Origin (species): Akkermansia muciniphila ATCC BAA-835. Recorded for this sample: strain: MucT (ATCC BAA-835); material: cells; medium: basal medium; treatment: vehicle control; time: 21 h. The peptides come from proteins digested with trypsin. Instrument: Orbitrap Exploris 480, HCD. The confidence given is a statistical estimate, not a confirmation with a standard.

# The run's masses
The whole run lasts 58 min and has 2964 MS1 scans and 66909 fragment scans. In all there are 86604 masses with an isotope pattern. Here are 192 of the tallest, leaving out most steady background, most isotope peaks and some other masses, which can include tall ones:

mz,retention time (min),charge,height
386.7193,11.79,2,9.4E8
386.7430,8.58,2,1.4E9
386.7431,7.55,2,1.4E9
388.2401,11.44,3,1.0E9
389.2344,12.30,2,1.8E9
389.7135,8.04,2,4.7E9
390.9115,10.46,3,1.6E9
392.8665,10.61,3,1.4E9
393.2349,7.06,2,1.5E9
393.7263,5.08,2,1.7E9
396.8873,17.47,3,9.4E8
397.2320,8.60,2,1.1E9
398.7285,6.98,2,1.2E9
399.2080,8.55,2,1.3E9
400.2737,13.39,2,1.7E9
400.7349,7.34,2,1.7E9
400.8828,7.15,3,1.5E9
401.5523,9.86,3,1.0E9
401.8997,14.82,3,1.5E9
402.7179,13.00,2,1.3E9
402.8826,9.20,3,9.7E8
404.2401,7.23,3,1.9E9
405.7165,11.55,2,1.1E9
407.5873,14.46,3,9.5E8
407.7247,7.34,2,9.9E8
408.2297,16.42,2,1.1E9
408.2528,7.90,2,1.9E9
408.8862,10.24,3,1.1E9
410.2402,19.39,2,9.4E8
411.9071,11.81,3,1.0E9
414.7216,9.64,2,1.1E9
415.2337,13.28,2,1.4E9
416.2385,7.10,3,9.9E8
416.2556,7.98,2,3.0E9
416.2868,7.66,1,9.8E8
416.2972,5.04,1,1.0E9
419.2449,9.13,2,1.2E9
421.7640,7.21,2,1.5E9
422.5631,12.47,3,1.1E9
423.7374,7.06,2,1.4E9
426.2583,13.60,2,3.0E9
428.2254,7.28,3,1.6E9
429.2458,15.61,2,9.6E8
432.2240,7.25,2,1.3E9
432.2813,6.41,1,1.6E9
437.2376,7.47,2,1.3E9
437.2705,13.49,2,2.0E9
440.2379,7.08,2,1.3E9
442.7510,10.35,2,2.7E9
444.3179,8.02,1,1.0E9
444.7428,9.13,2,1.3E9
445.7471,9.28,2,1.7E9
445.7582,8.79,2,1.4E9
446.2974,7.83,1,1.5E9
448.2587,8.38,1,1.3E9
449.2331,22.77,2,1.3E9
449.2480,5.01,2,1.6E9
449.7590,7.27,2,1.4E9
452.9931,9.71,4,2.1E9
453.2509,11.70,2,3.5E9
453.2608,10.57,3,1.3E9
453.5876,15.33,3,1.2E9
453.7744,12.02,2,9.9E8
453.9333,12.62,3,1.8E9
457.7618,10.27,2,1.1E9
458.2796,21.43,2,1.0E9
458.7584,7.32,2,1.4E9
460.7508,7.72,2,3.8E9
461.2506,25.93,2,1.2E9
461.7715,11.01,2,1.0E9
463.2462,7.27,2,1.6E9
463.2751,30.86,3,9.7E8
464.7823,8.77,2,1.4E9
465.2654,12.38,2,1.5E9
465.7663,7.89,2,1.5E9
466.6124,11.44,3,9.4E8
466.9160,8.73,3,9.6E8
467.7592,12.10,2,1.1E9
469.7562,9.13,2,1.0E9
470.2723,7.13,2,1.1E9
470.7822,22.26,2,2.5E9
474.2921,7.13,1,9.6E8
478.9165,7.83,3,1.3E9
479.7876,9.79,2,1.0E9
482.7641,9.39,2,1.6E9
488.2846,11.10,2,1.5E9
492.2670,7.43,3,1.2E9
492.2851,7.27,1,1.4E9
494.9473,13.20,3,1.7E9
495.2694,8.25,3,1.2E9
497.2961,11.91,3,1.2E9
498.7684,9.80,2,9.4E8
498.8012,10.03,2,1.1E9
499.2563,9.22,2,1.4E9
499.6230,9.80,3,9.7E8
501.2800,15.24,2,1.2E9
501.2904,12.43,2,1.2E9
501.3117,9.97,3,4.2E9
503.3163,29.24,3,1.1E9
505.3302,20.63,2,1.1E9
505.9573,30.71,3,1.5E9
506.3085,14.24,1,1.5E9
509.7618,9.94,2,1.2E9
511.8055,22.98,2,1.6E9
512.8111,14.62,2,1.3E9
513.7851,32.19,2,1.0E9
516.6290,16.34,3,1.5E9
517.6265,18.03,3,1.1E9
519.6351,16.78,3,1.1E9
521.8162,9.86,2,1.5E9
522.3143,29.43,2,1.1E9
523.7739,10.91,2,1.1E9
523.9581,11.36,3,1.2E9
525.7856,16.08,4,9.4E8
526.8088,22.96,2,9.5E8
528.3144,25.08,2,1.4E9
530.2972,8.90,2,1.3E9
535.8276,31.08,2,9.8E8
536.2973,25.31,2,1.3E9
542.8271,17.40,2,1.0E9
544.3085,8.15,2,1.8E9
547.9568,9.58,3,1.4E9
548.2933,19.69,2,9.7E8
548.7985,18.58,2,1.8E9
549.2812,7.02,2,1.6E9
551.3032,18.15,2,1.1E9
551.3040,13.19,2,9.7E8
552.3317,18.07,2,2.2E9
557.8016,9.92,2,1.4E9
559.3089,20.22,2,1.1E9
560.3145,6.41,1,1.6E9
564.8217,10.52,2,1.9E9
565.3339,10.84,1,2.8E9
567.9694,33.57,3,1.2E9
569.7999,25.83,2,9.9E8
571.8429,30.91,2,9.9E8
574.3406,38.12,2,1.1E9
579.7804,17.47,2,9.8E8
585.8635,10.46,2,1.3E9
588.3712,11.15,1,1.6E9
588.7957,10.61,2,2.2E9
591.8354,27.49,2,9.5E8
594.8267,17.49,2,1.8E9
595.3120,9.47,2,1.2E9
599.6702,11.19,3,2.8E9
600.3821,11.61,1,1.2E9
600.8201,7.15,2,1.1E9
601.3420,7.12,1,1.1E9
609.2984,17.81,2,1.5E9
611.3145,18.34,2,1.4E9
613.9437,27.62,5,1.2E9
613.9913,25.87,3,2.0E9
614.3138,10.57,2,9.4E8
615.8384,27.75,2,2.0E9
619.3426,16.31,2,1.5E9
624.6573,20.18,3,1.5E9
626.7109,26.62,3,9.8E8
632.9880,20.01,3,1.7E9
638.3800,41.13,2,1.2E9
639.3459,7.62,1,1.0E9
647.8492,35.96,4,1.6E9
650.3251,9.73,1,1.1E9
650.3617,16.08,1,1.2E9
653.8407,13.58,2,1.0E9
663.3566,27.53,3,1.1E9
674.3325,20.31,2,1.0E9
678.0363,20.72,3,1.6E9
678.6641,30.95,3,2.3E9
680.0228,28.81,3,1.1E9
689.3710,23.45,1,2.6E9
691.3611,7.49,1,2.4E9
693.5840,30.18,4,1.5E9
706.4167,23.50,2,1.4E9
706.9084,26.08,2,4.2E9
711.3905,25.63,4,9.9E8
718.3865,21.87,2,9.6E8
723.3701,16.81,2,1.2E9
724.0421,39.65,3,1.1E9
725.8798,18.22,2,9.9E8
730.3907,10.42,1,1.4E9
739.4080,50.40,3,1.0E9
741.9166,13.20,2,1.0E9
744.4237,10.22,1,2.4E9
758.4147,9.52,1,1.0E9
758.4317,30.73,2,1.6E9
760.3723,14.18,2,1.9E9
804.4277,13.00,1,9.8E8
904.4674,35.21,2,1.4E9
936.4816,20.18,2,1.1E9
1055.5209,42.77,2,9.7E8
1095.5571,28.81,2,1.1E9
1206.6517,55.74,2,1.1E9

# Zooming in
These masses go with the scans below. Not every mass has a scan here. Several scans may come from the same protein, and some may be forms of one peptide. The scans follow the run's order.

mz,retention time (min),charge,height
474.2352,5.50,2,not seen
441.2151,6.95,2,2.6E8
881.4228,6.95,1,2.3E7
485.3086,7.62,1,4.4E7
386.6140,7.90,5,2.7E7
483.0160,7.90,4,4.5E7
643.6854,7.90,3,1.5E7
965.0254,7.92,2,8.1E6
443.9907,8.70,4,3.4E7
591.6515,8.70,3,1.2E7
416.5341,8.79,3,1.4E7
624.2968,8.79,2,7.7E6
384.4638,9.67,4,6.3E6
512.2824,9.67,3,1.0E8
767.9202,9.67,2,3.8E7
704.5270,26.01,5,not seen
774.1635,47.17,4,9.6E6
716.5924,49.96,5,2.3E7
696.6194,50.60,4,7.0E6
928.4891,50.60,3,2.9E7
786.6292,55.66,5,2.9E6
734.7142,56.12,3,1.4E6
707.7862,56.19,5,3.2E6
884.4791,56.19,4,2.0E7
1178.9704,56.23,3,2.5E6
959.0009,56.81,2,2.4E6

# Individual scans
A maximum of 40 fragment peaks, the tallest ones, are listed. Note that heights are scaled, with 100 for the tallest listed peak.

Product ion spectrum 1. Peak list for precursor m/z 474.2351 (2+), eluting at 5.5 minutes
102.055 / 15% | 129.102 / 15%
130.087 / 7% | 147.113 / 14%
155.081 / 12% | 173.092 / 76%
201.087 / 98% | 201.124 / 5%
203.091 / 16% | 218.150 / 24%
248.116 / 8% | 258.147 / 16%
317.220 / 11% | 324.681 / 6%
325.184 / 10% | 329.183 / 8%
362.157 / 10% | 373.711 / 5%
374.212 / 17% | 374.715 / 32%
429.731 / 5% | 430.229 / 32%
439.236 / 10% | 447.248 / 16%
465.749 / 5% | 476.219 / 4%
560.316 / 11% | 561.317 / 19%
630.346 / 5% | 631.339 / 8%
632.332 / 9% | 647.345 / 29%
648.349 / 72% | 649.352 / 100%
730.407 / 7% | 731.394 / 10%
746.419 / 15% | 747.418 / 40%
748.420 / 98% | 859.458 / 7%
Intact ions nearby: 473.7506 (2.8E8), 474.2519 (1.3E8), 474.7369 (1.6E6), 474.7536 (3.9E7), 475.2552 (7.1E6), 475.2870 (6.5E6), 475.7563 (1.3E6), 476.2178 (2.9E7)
Proposed sequence: no confident match

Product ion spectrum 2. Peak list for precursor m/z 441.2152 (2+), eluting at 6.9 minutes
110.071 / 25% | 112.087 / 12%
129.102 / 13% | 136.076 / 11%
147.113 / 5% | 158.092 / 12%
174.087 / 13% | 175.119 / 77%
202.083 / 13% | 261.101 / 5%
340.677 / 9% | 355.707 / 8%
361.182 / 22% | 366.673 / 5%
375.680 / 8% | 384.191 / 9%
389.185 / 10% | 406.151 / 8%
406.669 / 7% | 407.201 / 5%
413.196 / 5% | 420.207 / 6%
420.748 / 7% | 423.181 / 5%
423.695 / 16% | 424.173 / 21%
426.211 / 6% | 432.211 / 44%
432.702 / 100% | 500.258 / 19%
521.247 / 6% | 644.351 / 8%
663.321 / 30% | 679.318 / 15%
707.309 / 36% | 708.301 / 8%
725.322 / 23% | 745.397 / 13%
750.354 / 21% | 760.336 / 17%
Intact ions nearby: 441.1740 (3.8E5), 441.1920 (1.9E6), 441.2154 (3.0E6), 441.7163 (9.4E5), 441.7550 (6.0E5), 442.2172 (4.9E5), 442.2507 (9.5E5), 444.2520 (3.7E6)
Proposed sequence: NSYRGER (98%)
Peaks accounted for:
- 432.702: parent-NH3²⁺
- 175.119: y1
- 432.211: parent-H2O²⁺
- 707.309: b6
- 663.321: y5-NH3
- 361.182: y3
- 750.354: y6-NH3
- 500.258: y4-NH3
- 679.318: a6
- 202.083: b2
- 174.087: a2
- 112.087: imm R-NH3
- 158.092: y1-NH3
- 136.076: imm Y
- 340.677: y5²⁺
- 384.191: y6²⁺
- 375.680: y6-NH3²⁺
- 521.247: b4
- 407.201: SYR internal

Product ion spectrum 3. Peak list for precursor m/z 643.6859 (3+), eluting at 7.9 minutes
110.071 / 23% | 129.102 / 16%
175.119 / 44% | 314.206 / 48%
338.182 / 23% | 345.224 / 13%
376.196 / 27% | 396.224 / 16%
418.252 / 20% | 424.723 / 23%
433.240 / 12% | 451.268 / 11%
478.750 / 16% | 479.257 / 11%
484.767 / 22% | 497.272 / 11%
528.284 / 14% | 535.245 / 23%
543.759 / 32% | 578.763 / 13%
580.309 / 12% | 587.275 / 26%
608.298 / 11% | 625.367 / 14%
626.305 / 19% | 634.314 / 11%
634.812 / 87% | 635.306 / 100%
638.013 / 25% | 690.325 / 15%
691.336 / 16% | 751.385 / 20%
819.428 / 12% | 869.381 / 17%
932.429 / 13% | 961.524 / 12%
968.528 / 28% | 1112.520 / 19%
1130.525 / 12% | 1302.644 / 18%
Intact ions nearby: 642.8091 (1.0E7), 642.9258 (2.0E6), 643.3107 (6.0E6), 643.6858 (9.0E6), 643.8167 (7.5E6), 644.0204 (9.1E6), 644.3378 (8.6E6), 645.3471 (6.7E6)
Proposed sequence: THREVQPIPEDKPARR (90%)
Peaks accounted for:
- 314.206: y5²⁺
- 175.119: y1
- 968.528: y8
- 376.196: b6²⁺
- 638.013: parent-NH3³⁺
- 110.071: imm H
- 424.723: b7²⁺
- 484.767: y8²⁺
- 751.385: b6
- 1302.644: b11
- 961.524: b8

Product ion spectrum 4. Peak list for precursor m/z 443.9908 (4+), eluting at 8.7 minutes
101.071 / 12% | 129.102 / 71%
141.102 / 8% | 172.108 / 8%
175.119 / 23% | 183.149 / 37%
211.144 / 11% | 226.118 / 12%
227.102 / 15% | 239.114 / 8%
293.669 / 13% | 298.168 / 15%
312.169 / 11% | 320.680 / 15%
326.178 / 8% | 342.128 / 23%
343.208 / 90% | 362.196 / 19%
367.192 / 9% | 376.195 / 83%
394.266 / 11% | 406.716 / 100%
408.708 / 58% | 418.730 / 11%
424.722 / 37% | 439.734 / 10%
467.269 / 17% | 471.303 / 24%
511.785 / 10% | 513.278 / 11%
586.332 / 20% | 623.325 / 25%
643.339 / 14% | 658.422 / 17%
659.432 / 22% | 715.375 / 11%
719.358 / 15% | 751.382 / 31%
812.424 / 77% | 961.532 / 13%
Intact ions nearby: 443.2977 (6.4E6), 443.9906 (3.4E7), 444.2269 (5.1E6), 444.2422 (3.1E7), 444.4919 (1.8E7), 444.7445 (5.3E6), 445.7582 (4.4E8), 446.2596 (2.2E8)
Relative to scan 3, this peptide measures about 156.10 Da lighter. The peaks in common include that scan's b6, b6²⁺, b7²⁺, b8 and y1. Shifted by that mass, divided by the ion's charge: that scan's y8 to 812.424 (y7 here), y8²⁺ to 406.716 (y7²⁺ here).
Proposed sequence: THREVQPIPEDKPAR (99%)
Peaks accounted for:
- 406.716: y7²⁺
- 343.208: y3
- 376.195: b6²⁺
- 812.424: y7
- 183.149: PI-CO internal
- 424.722: b7²⁺
- 751.382: b6
- 623.325: b5
- 471.303: y4
- 342.128: PED internal
- 175.119: y1
- 586.332: y5
- 227.102: PE internal
- 961.532: b8
- 293.669: y5²⁺
- 101.071: imm Q
- 226.118: QP internal
- 418.730: y14⁴⁺
- 211.144: PI internal
- 715.375: y6
- 312.169: b5²⁺
- 513.278: REVQ internal
- 511.785: y9²⁺
- 439.734: parent-NH3⁴⁺
- 367.192: b6-H2O²⁺
- 239.114: b2
- 172.108: y3²⁺
- 326.178: y3-NH3

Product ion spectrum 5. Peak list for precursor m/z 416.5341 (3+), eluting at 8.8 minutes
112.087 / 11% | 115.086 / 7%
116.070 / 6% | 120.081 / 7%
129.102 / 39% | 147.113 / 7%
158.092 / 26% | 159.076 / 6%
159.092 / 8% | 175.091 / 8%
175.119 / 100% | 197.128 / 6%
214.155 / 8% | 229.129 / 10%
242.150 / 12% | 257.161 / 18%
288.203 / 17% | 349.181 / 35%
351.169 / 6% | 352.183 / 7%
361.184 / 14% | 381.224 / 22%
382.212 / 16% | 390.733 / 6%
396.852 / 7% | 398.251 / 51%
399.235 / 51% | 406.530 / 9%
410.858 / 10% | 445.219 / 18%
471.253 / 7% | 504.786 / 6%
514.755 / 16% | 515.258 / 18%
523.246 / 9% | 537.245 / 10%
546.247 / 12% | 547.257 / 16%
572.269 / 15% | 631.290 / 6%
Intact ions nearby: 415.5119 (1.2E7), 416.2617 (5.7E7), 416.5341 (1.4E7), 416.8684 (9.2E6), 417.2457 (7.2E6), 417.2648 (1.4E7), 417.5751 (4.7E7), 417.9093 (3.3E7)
Proposed sequence: SDRGERWGER (99%)
Peaks accounted for:
- 175.119: y1
- 349.181: y8³⁺
- 158.092: y1-NH3
- 515.258: y8-NH3²⁺+i
- 445.219: y7²⁺
- 547.257: y4
- 514.755: y8-NH3²⁺
- 572.269: y9-NH3²⁺
- 361.184: y3
- 112.087: imm R-NH3
- 410.858: parent-NH3³⁺
- 537.245: b9²⁺
- 159.092: imm W
- 352.183: y5²⁺
- 351.169: b6²⁺

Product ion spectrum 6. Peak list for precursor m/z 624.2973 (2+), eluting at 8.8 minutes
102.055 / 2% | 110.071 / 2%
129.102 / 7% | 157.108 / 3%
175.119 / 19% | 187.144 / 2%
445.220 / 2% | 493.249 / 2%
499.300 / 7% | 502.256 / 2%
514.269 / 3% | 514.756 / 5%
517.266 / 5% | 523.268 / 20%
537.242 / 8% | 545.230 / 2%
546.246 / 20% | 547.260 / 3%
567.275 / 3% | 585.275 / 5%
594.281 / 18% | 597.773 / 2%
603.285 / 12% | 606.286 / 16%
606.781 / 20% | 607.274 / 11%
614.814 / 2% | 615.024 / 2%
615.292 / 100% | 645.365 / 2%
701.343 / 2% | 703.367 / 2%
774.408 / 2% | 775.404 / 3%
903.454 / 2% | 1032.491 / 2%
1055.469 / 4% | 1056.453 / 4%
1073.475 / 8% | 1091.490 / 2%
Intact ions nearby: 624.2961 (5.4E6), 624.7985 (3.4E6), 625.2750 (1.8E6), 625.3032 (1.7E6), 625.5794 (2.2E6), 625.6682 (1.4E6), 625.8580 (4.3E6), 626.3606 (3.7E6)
Same neutral mass as scan 5, in a different charge state and at about the same time. The peaks in common include that scan's b9²⁺, y1, y4 and y7²⁺.
Proposed sequence: SDRGERWGER (99%)
Peaks accounted for:
- 615.292: parent-H2O²⁺
- 523.268: y8²⁺
- 175.119: y1
- 537.242: b9²⁺
- 1073.475: b9
- 514.756: y8-NH3²⁺
- 1055.469: b9-H2O
- 1056.453: b9-NH3
- 157.108: y1-H2O
- 514.269: y8-H2O²⁺
- 547.260: y4
- 445.220: y7²⁺
- 545.230: b5
- 102.055: imm E
- 703.367: y5

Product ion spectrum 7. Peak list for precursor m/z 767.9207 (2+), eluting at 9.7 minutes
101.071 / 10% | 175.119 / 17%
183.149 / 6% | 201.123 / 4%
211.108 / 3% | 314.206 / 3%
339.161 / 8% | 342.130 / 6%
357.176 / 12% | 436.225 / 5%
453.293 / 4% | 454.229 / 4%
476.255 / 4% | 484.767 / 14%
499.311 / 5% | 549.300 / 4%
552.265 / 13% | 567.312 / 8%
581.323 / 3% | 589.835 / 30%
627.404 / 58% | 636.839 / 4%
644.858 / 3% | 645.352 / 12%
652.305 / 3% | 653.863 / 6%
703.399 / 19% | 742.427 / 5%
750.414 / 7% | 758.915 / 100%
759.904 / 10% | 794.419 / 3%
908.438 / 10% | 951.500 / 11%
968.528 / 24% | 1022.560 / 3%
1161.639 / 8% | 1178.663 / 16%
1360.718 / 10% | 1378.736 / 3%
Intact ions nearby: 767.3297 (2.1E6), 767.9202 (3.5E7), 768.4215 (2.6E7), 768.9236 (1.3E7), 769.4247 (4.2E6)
Relative to scan 3, the neutral mass is about 394.21 Da lighter. Shared peaks include that scan's y1, y8 and y8²⁺. Shifted by that mass: scan 3's b6 to 357.176 (b3 here), b8 to 567.312 (b5 here), b11 to 908.438 (b8 here).
Proposed sequence: EVQPIPEDKPARR (99%)
Peaks accounted for:
- 758.915: parent-H2O²⁺
- 627.404: y5
- 589.835: y10²⁺
- 968.528: y8
- 703.399: y12²⁺
- 175.119: y1
- 1178.663: y10
- 484.767: y8²⁺
- 552.265: PIPED internal
- 357.176: b3
- 645.352: y11-NH3²⁺
- 951.500: y8-NH3
- 1360.718: b12
- 908.438: b8
- 101.071: imm Q
- 567.312: b5
- 1161.639: y10-NH3
- 342.130: PED internal
- 653.863: y11²⁺
- 742.427: y6
- 499.311: y4
- 549.300: b5-H2O
- 476.255: y8-NH3²⁺
- 201.123: a2
- 454.229: b4
- 453.293: KPAR internal
- 211.108: b2-H2O
- 581.323: y10-NH3²⁺
- 644.858: y11-H2O²⁺

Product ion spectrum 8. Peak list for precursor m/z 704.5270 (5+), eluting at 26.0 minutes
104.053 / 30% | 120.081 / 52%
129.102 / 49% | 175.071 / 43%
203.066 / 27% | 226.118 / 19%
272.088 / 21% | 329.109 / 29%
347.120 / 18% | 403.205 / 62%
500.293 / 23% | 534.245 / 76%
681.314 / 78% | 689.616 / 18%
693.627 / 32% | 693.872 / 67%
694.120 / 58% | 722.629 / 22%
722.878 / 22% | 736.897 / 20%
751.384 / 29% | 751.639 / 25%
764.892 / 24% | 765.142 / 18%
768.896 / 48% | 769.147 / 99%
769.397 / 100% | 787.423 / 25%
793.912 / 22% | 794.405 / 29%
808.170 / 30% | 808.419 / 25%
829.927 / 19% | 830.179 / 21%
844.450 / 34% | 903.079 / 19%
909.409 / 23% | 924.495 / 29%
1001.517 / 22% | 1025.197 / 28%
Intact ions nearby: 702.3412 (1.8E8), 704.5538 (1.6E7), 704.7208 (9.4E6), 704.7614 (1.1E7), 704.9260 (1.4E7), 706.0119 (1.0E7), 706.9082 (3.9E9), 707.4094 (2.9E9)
Proposed sequence: MPQTGEEAESPQKGDSWQHKGDTVTLFMNGGR (60%)
Peaks accounted for:
- 681.314: y6
- 534.245: y5
- 403.205: y4
- 120.081: imm F
- 104.053: imm M
- 794.405: y7

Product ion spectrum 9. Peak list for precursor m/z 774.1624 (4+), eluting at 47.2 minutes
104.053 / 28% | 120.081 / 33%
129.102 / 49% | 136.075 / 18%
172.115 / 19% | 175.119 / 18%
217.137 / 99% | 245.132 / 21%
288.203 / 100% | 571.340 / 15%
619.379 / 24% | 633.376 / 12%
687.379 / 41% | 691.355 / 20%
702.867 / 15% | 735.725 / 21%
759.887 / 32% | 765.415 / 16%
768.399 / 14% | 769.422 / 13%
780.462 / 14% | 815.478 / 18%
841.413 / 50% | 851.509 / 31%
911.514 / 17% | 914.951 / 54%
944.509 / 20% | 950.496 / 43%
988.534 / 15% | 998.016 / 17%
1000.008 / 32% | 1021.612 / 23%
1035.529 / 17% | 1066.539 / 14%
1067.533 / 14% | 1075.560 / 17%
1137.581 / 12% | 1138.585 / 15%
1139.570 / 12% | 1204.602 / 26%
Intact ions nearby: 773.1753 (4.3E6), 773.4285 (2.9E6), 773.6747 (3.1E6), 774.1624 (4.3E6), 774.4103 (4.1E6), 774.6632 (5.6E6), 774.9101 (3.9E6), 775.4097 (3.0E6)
Proposed sequence: MIGLRPKDIAGLFYNTVEMEKGAVGDIR (99%)
Peaks accounted for:
- 288.203: y2
- 217.137: a2
- 914.951: y16²⁺
- 841.413: y15²⁺
- 950.496: y26³⁺
- 687.379: y7
- 120.081: imm F
- 759.887: y14²⁺
- 1000.008: y18²⁺
- 104.053: imm M
- 1204.602: y11
- 245.132: b2
- 944.509: y9
- 815.478: y8
- 175.119: y1
- 136.075: imm Y
- 911.514: b8
- 1075.560: y10
- 1035.529: y19²⁺
- 571.340: b5
- 702.867: y13²⁺
- 1066.539: b19-H2O²⁺
- 633.376: b12²⁺

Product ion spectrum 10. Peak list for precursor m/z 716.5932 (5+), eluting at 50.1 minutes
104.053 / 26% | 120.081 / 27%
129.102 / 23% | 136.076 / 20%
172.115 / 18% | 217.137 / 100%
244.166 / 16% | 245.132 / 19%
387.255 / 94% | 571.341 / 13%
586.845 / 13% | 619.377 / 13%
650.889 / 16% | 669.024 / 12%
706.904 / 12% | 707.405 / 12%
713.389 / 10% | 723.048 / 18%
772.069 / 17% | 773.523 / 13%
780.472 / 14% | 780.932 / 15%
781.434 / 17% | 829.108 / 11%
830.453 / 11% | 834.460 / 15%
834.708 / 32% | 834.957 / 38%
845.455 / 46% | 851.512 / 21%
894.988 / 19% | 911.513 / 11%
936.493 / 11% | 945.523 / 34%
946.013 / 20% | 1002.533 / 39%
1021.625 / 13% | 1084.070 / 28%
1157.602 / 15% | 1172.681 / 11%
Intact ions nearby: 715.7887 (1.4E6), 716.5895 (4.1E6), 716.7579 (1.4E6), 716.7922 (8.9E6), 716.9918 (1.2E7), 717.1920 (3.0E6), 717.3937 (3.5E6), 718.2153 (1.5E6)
Against scan 9, this peptide measures about 485.31 Da heavier. The peaks in common include scan 9's b2, b5 and b8. Moved by the same mass, divided by the ion's charge: that scan's y7 to 1172.681 (y11 here), y14²⁺ to 1002.533 (y18²⁺ here), y15²⁺ to 1084.070 (y19²⁺ here), y16²⁺ to 1157.602 (y20²⁺ here).
Proposed sequence: MIGLRPKDIAGLFYNTVEMEKGAVGDIRIFPK (90%)
Peaks accounted for:
- 217.137: a2
- 387.255: y6²⁺
- 845.455: b15²⁺
- 1002.533: y18²⁺
- 945.523: b17²⁺
- 1084.070: y19²⁺
- 120.081: imm F
- 104.053: imm M
- 129.102: y1-H2O
- 136.076: imm Y
- 894.988: y16²⁺
- 245.132: b2
- 723.048: y19³⁺
- 772.069: y20³⁺
- 781.434: y14²⁺+i
- 244.166: y2
- 650.889: y12²⁺
- 780.932: y14²⁺
- 1157.602: y20²⁺
- 571.341: b5
- 586.845: y11²⁺
- 707.405: b13²⁺+i
- 706.904: b13²⁺
- 911.513: b8
- 1172.681: y11

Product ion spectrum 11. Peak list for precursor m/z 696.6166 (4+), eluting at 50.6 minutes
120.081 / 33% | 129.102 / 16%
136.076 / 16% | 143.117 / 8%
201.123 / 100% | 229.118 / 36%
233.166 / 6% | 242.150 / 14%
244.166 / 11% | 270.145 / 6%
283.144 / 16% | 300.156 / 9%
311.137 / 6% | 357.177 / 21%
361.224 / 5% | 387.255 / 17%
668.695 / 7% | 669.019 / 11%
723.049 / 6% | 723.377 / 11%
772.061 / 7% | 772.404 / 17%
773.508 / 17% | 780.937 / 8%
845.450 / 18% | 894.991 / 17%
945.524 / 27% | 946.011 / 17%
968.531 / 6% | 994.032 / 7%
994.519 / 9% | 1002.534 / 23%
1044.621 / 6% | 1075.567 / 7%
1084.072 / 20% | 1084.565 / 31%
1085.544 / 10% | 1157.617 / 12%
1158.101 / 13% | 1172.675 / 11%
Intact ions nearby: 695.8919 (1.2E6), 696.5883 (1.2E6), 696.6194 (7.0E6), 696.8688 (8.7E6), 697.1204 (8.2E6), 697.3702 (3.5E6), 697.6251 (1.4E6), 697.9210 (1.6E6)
Compared with scan 10, this peptide measures about 795.49 Da lighter. Shared peaks include that scan's y11, y14²⁺, y16²⁺, y18²⁺, y19²⁺, y19³⁺, y20²⁺ and y20³⁺.
Proposed sequence: DIAGLFYNTVEMEKGAVGDIRIFPK (99%)
Peaks accounted for:
- 201.123: a2
- 229.118: b2
- 120.081: imm F
- 1084.565: y19²⁺+i
- 945.524: y17²⁺
- 1002.534: y18²⁺
- 357.177: b4
- 1084.072: y19²⁺
- 845.450: y15²⁺
- 387.255: y6²⁺
- 773.508: y6
- 894.991: y16²⁺
- 136.076: imm Y
- 283.144: FY-CO internal
- 129.102: y1-H2O
- 242.150: IAG internal
- 1157.617: y20²⁺
- 1172.675: y11
- 244.166: y2
- 723.377: y19³⁺+i
- 300.156: b3
- 780.937: y14²⁺
- 994.032: y18-NH3²⁺
- 772.061: y20³⁺
- 668.695: y18³⁺
- 1075.567: y19-NH3²⁺
- 311.137: FY internal
- 1044.621: y9
- 723.049: y19³⁺

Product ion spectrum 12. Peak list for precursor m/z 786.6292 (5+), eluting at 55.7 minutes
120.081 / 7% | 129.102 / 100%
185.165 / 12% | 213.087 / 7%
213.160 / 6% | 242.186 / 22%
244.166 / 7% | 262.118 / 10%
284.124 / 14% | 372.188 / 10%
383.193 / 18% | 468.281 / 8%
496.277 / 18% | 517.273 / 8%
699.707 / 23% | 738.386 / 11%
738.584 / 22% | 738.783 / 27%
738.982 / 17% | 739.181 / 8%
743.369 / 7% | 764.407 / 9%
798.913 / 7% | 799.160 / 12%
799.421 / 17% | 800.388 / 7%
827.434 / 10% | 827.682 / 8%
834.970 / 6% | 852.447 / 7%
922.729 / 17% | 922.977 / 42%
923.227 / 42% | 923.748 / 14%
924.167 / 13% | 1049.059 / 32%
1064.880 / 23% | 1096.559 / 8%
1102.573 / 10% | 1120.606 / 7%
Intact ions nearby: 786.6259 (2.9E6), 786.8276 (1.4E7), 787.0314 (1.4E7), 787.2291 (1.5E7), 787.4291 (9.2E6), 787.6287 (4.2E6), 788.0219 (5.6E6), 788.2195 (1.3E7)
Proposed sequence: LKPDAVLPEELKEVEAAPEAMAAALFDLLRERTHR (60%)
Peaks accounted for:
- 1049.059: y18²⁺
- 738.783: y33⁵⁺+2i
- 699.707: y18³⁺
- 1064.880: y28³⁺
- 242.186: b2
- 738.584: y33⁵⁺+i
- 738.982: y33⁵⁺+3i
- 738.386: y33⁵⁺
- 1102.573: y29³⁺
- 120.081: imm F
- 834.970: y14²⁺

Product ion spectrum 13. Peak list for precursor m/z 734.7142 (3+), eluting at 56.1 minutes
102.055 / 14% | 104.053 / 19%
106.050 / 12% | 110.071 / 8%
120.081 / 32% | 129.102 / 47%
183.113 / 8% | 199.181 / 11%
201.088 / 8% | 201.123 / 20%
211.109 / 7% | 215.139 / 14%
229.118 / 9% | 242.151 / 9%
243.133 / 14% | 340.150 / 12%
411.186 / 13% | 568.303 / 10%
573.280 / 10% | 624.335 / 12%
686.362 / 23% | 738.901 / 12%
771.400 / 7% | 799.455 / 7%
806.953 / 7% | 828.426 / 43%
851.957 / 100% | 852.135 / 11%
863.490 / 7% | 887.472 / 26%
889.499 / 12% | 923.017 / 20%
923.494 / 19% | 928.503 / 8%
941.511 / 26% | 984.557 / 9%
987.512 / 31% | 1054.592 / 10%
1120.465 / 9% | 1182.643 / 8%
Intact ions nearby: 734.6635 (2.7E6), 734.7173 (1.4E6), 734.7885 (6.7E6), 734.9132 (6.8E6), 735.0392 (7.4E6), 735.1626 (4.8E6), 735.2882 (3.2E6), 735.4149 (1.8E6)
Proposed sequence: EVEAAPEAMAAALFDLLRER (60%)
Peaks accounted for:
- 851.957: y15²⁺
- 120.081: imm F
- 987.512: y18²⁺
- 887.472: y16²⁺
- 201.123: a2
- 104.053: imm M
- 102.055: a1
- 411.186: b4-H2O
- 340.150: b3-H2O
- 738.901: y13²⁺
- 229.118: b2
- 201.088: EA internal
- 211.109: b2-H2O

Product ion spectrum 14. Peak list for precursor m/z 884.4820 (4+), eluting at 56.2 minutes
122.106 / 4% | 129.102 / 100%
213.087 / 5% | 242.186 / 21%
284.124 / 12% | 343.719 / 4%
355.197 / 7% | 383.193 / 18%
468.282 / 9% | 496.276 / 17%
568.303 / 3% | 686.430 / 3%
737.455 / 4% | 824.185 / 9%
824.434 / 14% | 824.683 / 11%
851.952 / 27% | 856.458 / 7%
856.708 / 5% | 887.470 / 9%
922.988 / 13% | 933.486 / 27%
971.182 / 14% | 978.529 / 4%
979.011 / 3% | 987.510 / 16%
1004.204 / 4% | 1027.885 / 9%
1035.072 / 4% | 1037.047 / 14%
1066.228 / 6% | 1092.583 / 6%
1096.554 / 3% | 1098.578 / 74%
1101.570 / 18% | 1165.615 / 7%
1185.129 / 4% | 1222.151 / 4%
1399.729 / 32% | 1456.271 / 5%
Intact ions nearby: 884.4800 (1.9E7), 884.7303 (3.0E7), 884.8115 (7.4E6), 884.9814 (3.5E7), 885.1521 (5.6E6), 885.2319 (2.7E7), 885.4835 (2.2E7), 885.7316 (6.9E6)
Proposed sequence: LKPDAVLPEELKEVEAAPEAMAAALFDLLRER (90%)
Peaks accounted for:
- 1098.578: y30³⁺
- 1399.729: y25²⁺
- 933.486: y25³⁺
- 851.952: y15²⁺
- 242.186: b2
- 383.193: PDAV internal
- 1101.570: y20²⁺
- 496.276: PDAVL internal
- 987.510: y18²⁺
- 824.434: y30⁴⁺+i
- 971.182: y26³⁺
- 1037.047: y19²⁺
- 922.988: y17²⁺
- 284.124: PDA internal
- 824.683: y30⁴⁺+2i
- 887.470: y16²⁺
- 824.185: y30⁴⁺
- 1027.885: y28³⁺
- 1165.615: y21²⁺
- 1092.583: b10
- 1066.228: y29³⁺
- 213.087: PD internal
- 1456.271: y26²⁺
- 737.455: b7
- 1004.204: y27³⁺
- 343.719: y5²⁺
- 1222.151: y22²⁺
- 568.303: y15³⁺
- 686.430: y5

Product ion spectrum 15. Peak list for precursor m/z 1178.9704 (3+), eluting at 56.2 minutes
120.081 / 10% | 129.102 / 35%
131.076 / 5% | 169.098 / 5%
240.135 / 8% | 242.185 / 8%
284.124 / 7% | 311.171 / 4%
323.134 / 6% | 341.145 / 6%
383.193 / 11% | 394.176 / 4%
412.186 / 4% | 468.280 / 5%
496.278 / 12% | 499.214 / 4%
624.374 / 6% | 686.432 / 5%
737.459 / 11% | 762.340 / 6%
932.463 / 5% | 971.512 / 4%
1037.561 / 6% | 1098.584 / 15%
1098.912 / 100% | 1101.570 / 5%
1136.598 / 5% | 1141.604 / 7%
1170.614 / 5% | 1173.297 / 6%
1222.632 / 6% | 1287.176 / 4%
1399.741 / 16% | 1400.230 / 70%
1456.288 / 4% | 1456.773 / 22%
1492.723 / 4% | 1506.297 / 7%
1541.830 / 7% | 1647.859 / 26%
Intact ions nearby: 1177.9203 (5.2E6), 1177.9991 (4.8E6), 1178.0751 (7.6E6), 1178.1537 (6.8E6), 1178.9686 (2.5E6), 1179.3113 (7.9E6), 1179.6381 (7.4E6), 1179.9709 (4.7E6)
Same neutral mass as scan 14, at another charge and at about the same time. The peaks in common include that scan's b2, b7, y5, y20²⁺, y25²⁺, y26²⁺ and y30³⁺.
Proposed sequence: LKPDAVLPEELKEVEAAPEAMAAALFDLLRER (60%)
Peaks accounted for:
- 1399.741: y25²⁺
- 1098.584: y30³⁺
- 737.459: b7
- 120.081: imm F
- 242.185: b2
- 624.374: b6
- 1173.297: parent-NH3³⁺
- 686.432: y5
- 1101.570: y20²⁺
- 1456.288: y26²⁺

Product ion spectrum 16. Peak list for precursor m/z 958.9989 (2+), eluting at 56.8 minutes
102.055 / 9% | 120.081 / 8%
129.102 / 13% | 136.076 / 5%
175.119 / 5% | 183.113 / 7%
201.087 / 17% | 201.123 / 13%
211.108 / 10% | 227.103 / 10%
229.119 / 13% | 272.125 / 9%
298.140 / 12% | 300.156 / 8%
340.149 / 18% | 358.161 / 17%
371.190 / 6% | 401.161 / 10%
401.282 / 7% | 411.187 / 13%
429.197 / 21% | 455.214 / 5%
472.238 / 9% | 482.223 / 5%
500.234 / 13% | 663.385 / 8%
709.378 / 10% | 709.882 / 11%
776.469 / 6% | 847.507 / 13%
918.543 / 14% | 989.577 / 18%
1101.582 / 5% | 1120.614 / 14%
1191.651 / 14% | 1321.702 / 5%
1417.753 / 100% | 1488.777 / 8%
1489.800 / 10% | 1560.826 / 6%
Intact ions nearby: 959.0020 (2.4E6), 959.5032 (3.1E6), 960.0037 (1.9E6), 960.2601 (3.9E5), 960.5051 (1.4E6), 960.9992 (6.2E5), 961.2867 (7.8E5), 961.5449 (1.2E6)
Proposed sequence: EVEAAPEAMAAALFDLLR (99%)
Peaks accounted for:
- 1417.753: y13
- 429.197: b4
- 989.577: y9
- 340.149: b3-H2O
- 358.161: b3
- 201.087: EA internal
- 1191.651: y11
- 1120.614: y10
- 918.543: y8
- 411.187: b4-H2O
- 847.507: y7
- 500.234: b5
- 201.123: a2
- 229.119: b2
- 298.140: APE internal
- 709.882: y13²⁺+i
- 709.378: y13²⁺
- 211.108: b2-H2O
- 227.103: PE internal
- 272.125: EAA internal
- 472.238: a5
- 102.055: a1
- 120.081: imm F
- 663.385: y5
- 1488.777: y14
- 300.156: VEA internal
- 401.282: y3
- 371.190: VEAA internal
- 776.469: y6
- 175.119: y1
- 482.223: b5-H2O

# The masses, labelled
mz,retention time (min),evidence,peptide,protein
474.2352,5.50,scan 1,unlabelled,-
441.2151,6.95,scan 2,NSYRGER,RNA helicase (B2UNH8)
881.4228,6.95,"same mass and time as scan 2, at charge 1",NSYRGER,RNA helicase (B2UNH8)
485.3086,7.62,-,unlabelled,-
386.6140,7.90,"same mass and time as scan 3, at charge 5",THREVQPIPEDKPARR,RNA helicase (B2UNH8)
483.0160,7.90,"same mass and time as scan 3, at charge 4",THREVQPIPEDKPARR,RNA helicase (B2UNH8)
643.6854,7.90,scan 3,THREVQPIPEDKPARR,RNA helicase (B2UNH8)
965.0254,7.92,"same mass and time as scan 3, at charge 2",THREVQPIPEDKPARR,RNA helicase (B2UNH8)
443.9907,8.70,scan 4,THREVQPIPEDKPAR,RNA helicase (B2UNH8)
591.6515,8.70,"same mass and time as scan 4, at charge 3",THREVQPIPEDKPAR,RNA helicase (B2UNH8)
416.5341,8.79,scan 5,SDRGERWGER,RNA helicase (B2UNH8)
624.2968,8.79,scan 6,SDRGERWGER,RNA helicase (B2UNH8)
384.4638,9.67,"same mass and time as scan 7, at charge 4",EVQPIPEDKPARR,RNA helicase (B2UNH8)
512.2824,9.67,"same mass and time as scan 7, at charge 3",EVQPIPEDKPARR,RNA helicase (B2UNH8)
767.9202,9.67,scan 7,EVQPIPEDKPARR,RNA helicase (B2UNH8)
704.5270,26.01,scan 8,MPQTGEEAESPQKGDSWQHKGDTVTLFMNGGR (uncertain),"RNA helicase (B2UNH8), if the peptide is right"
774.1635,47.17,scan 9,MIGLRPKDIAGLFYNTVEMEKGAVGDIR,RNA helicase (B2UNH8)
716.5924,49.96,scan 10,MIGLRPKDIAGLFYNTVEMEKGAVGDIRIFPK,RNA helicase (B2UNH8)
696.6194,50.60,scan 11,DIAGLFYNTVEMEKGAVGDIRIFPK,RNA helicase (B2UNH8)
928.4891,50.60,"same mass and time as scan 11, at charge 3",DIAGLFYNTVEMEKGAVGDIRIFPK,RNA helicase (B2UNH8)
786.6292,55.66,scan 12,LKPDAVLPEELKEVEAAPEAMAAALFDLLRERTHR (uncertain),"RNA helicase (B2UNH8), if the peptide is right"
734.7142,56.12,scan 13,EVEAAPEAMAAALFDLLRER (uncertain),"RNA helicase (B2UNH8), if the peptide is right"
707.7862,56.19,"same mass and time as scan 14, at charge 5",LKPDAVLPEELKEVEAAPEAMAAALFDLLRER,RNA helicase (B2UNH8)
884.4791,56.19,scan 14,LKPDAVLPEELKEVEAAPEAMAAALFDLLRER,RNA helicase (B2UNH8)
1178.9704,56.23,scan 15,LKPDAVLPEELKEVEAAPEAMAAALFDLLRER (uncertain),"RNA helicase (B2UNH8), if the peptide is right"
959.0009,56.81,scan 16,EVEAAPEAMAAALFDLLR,RNA helicase (B2UNH8)

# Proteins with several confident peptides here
- Scans 2, 3, 4, 5, 6, 7, 9, 10, 11, 14 and 16: 10 peptides of RNA helicase (Amuc_0452, B2UNH8). These scans cover residues 394-441, 477-508, 562-568 and 585-594 of its 604 residues. Scans 8, 12, 13 and 15 may belong here too.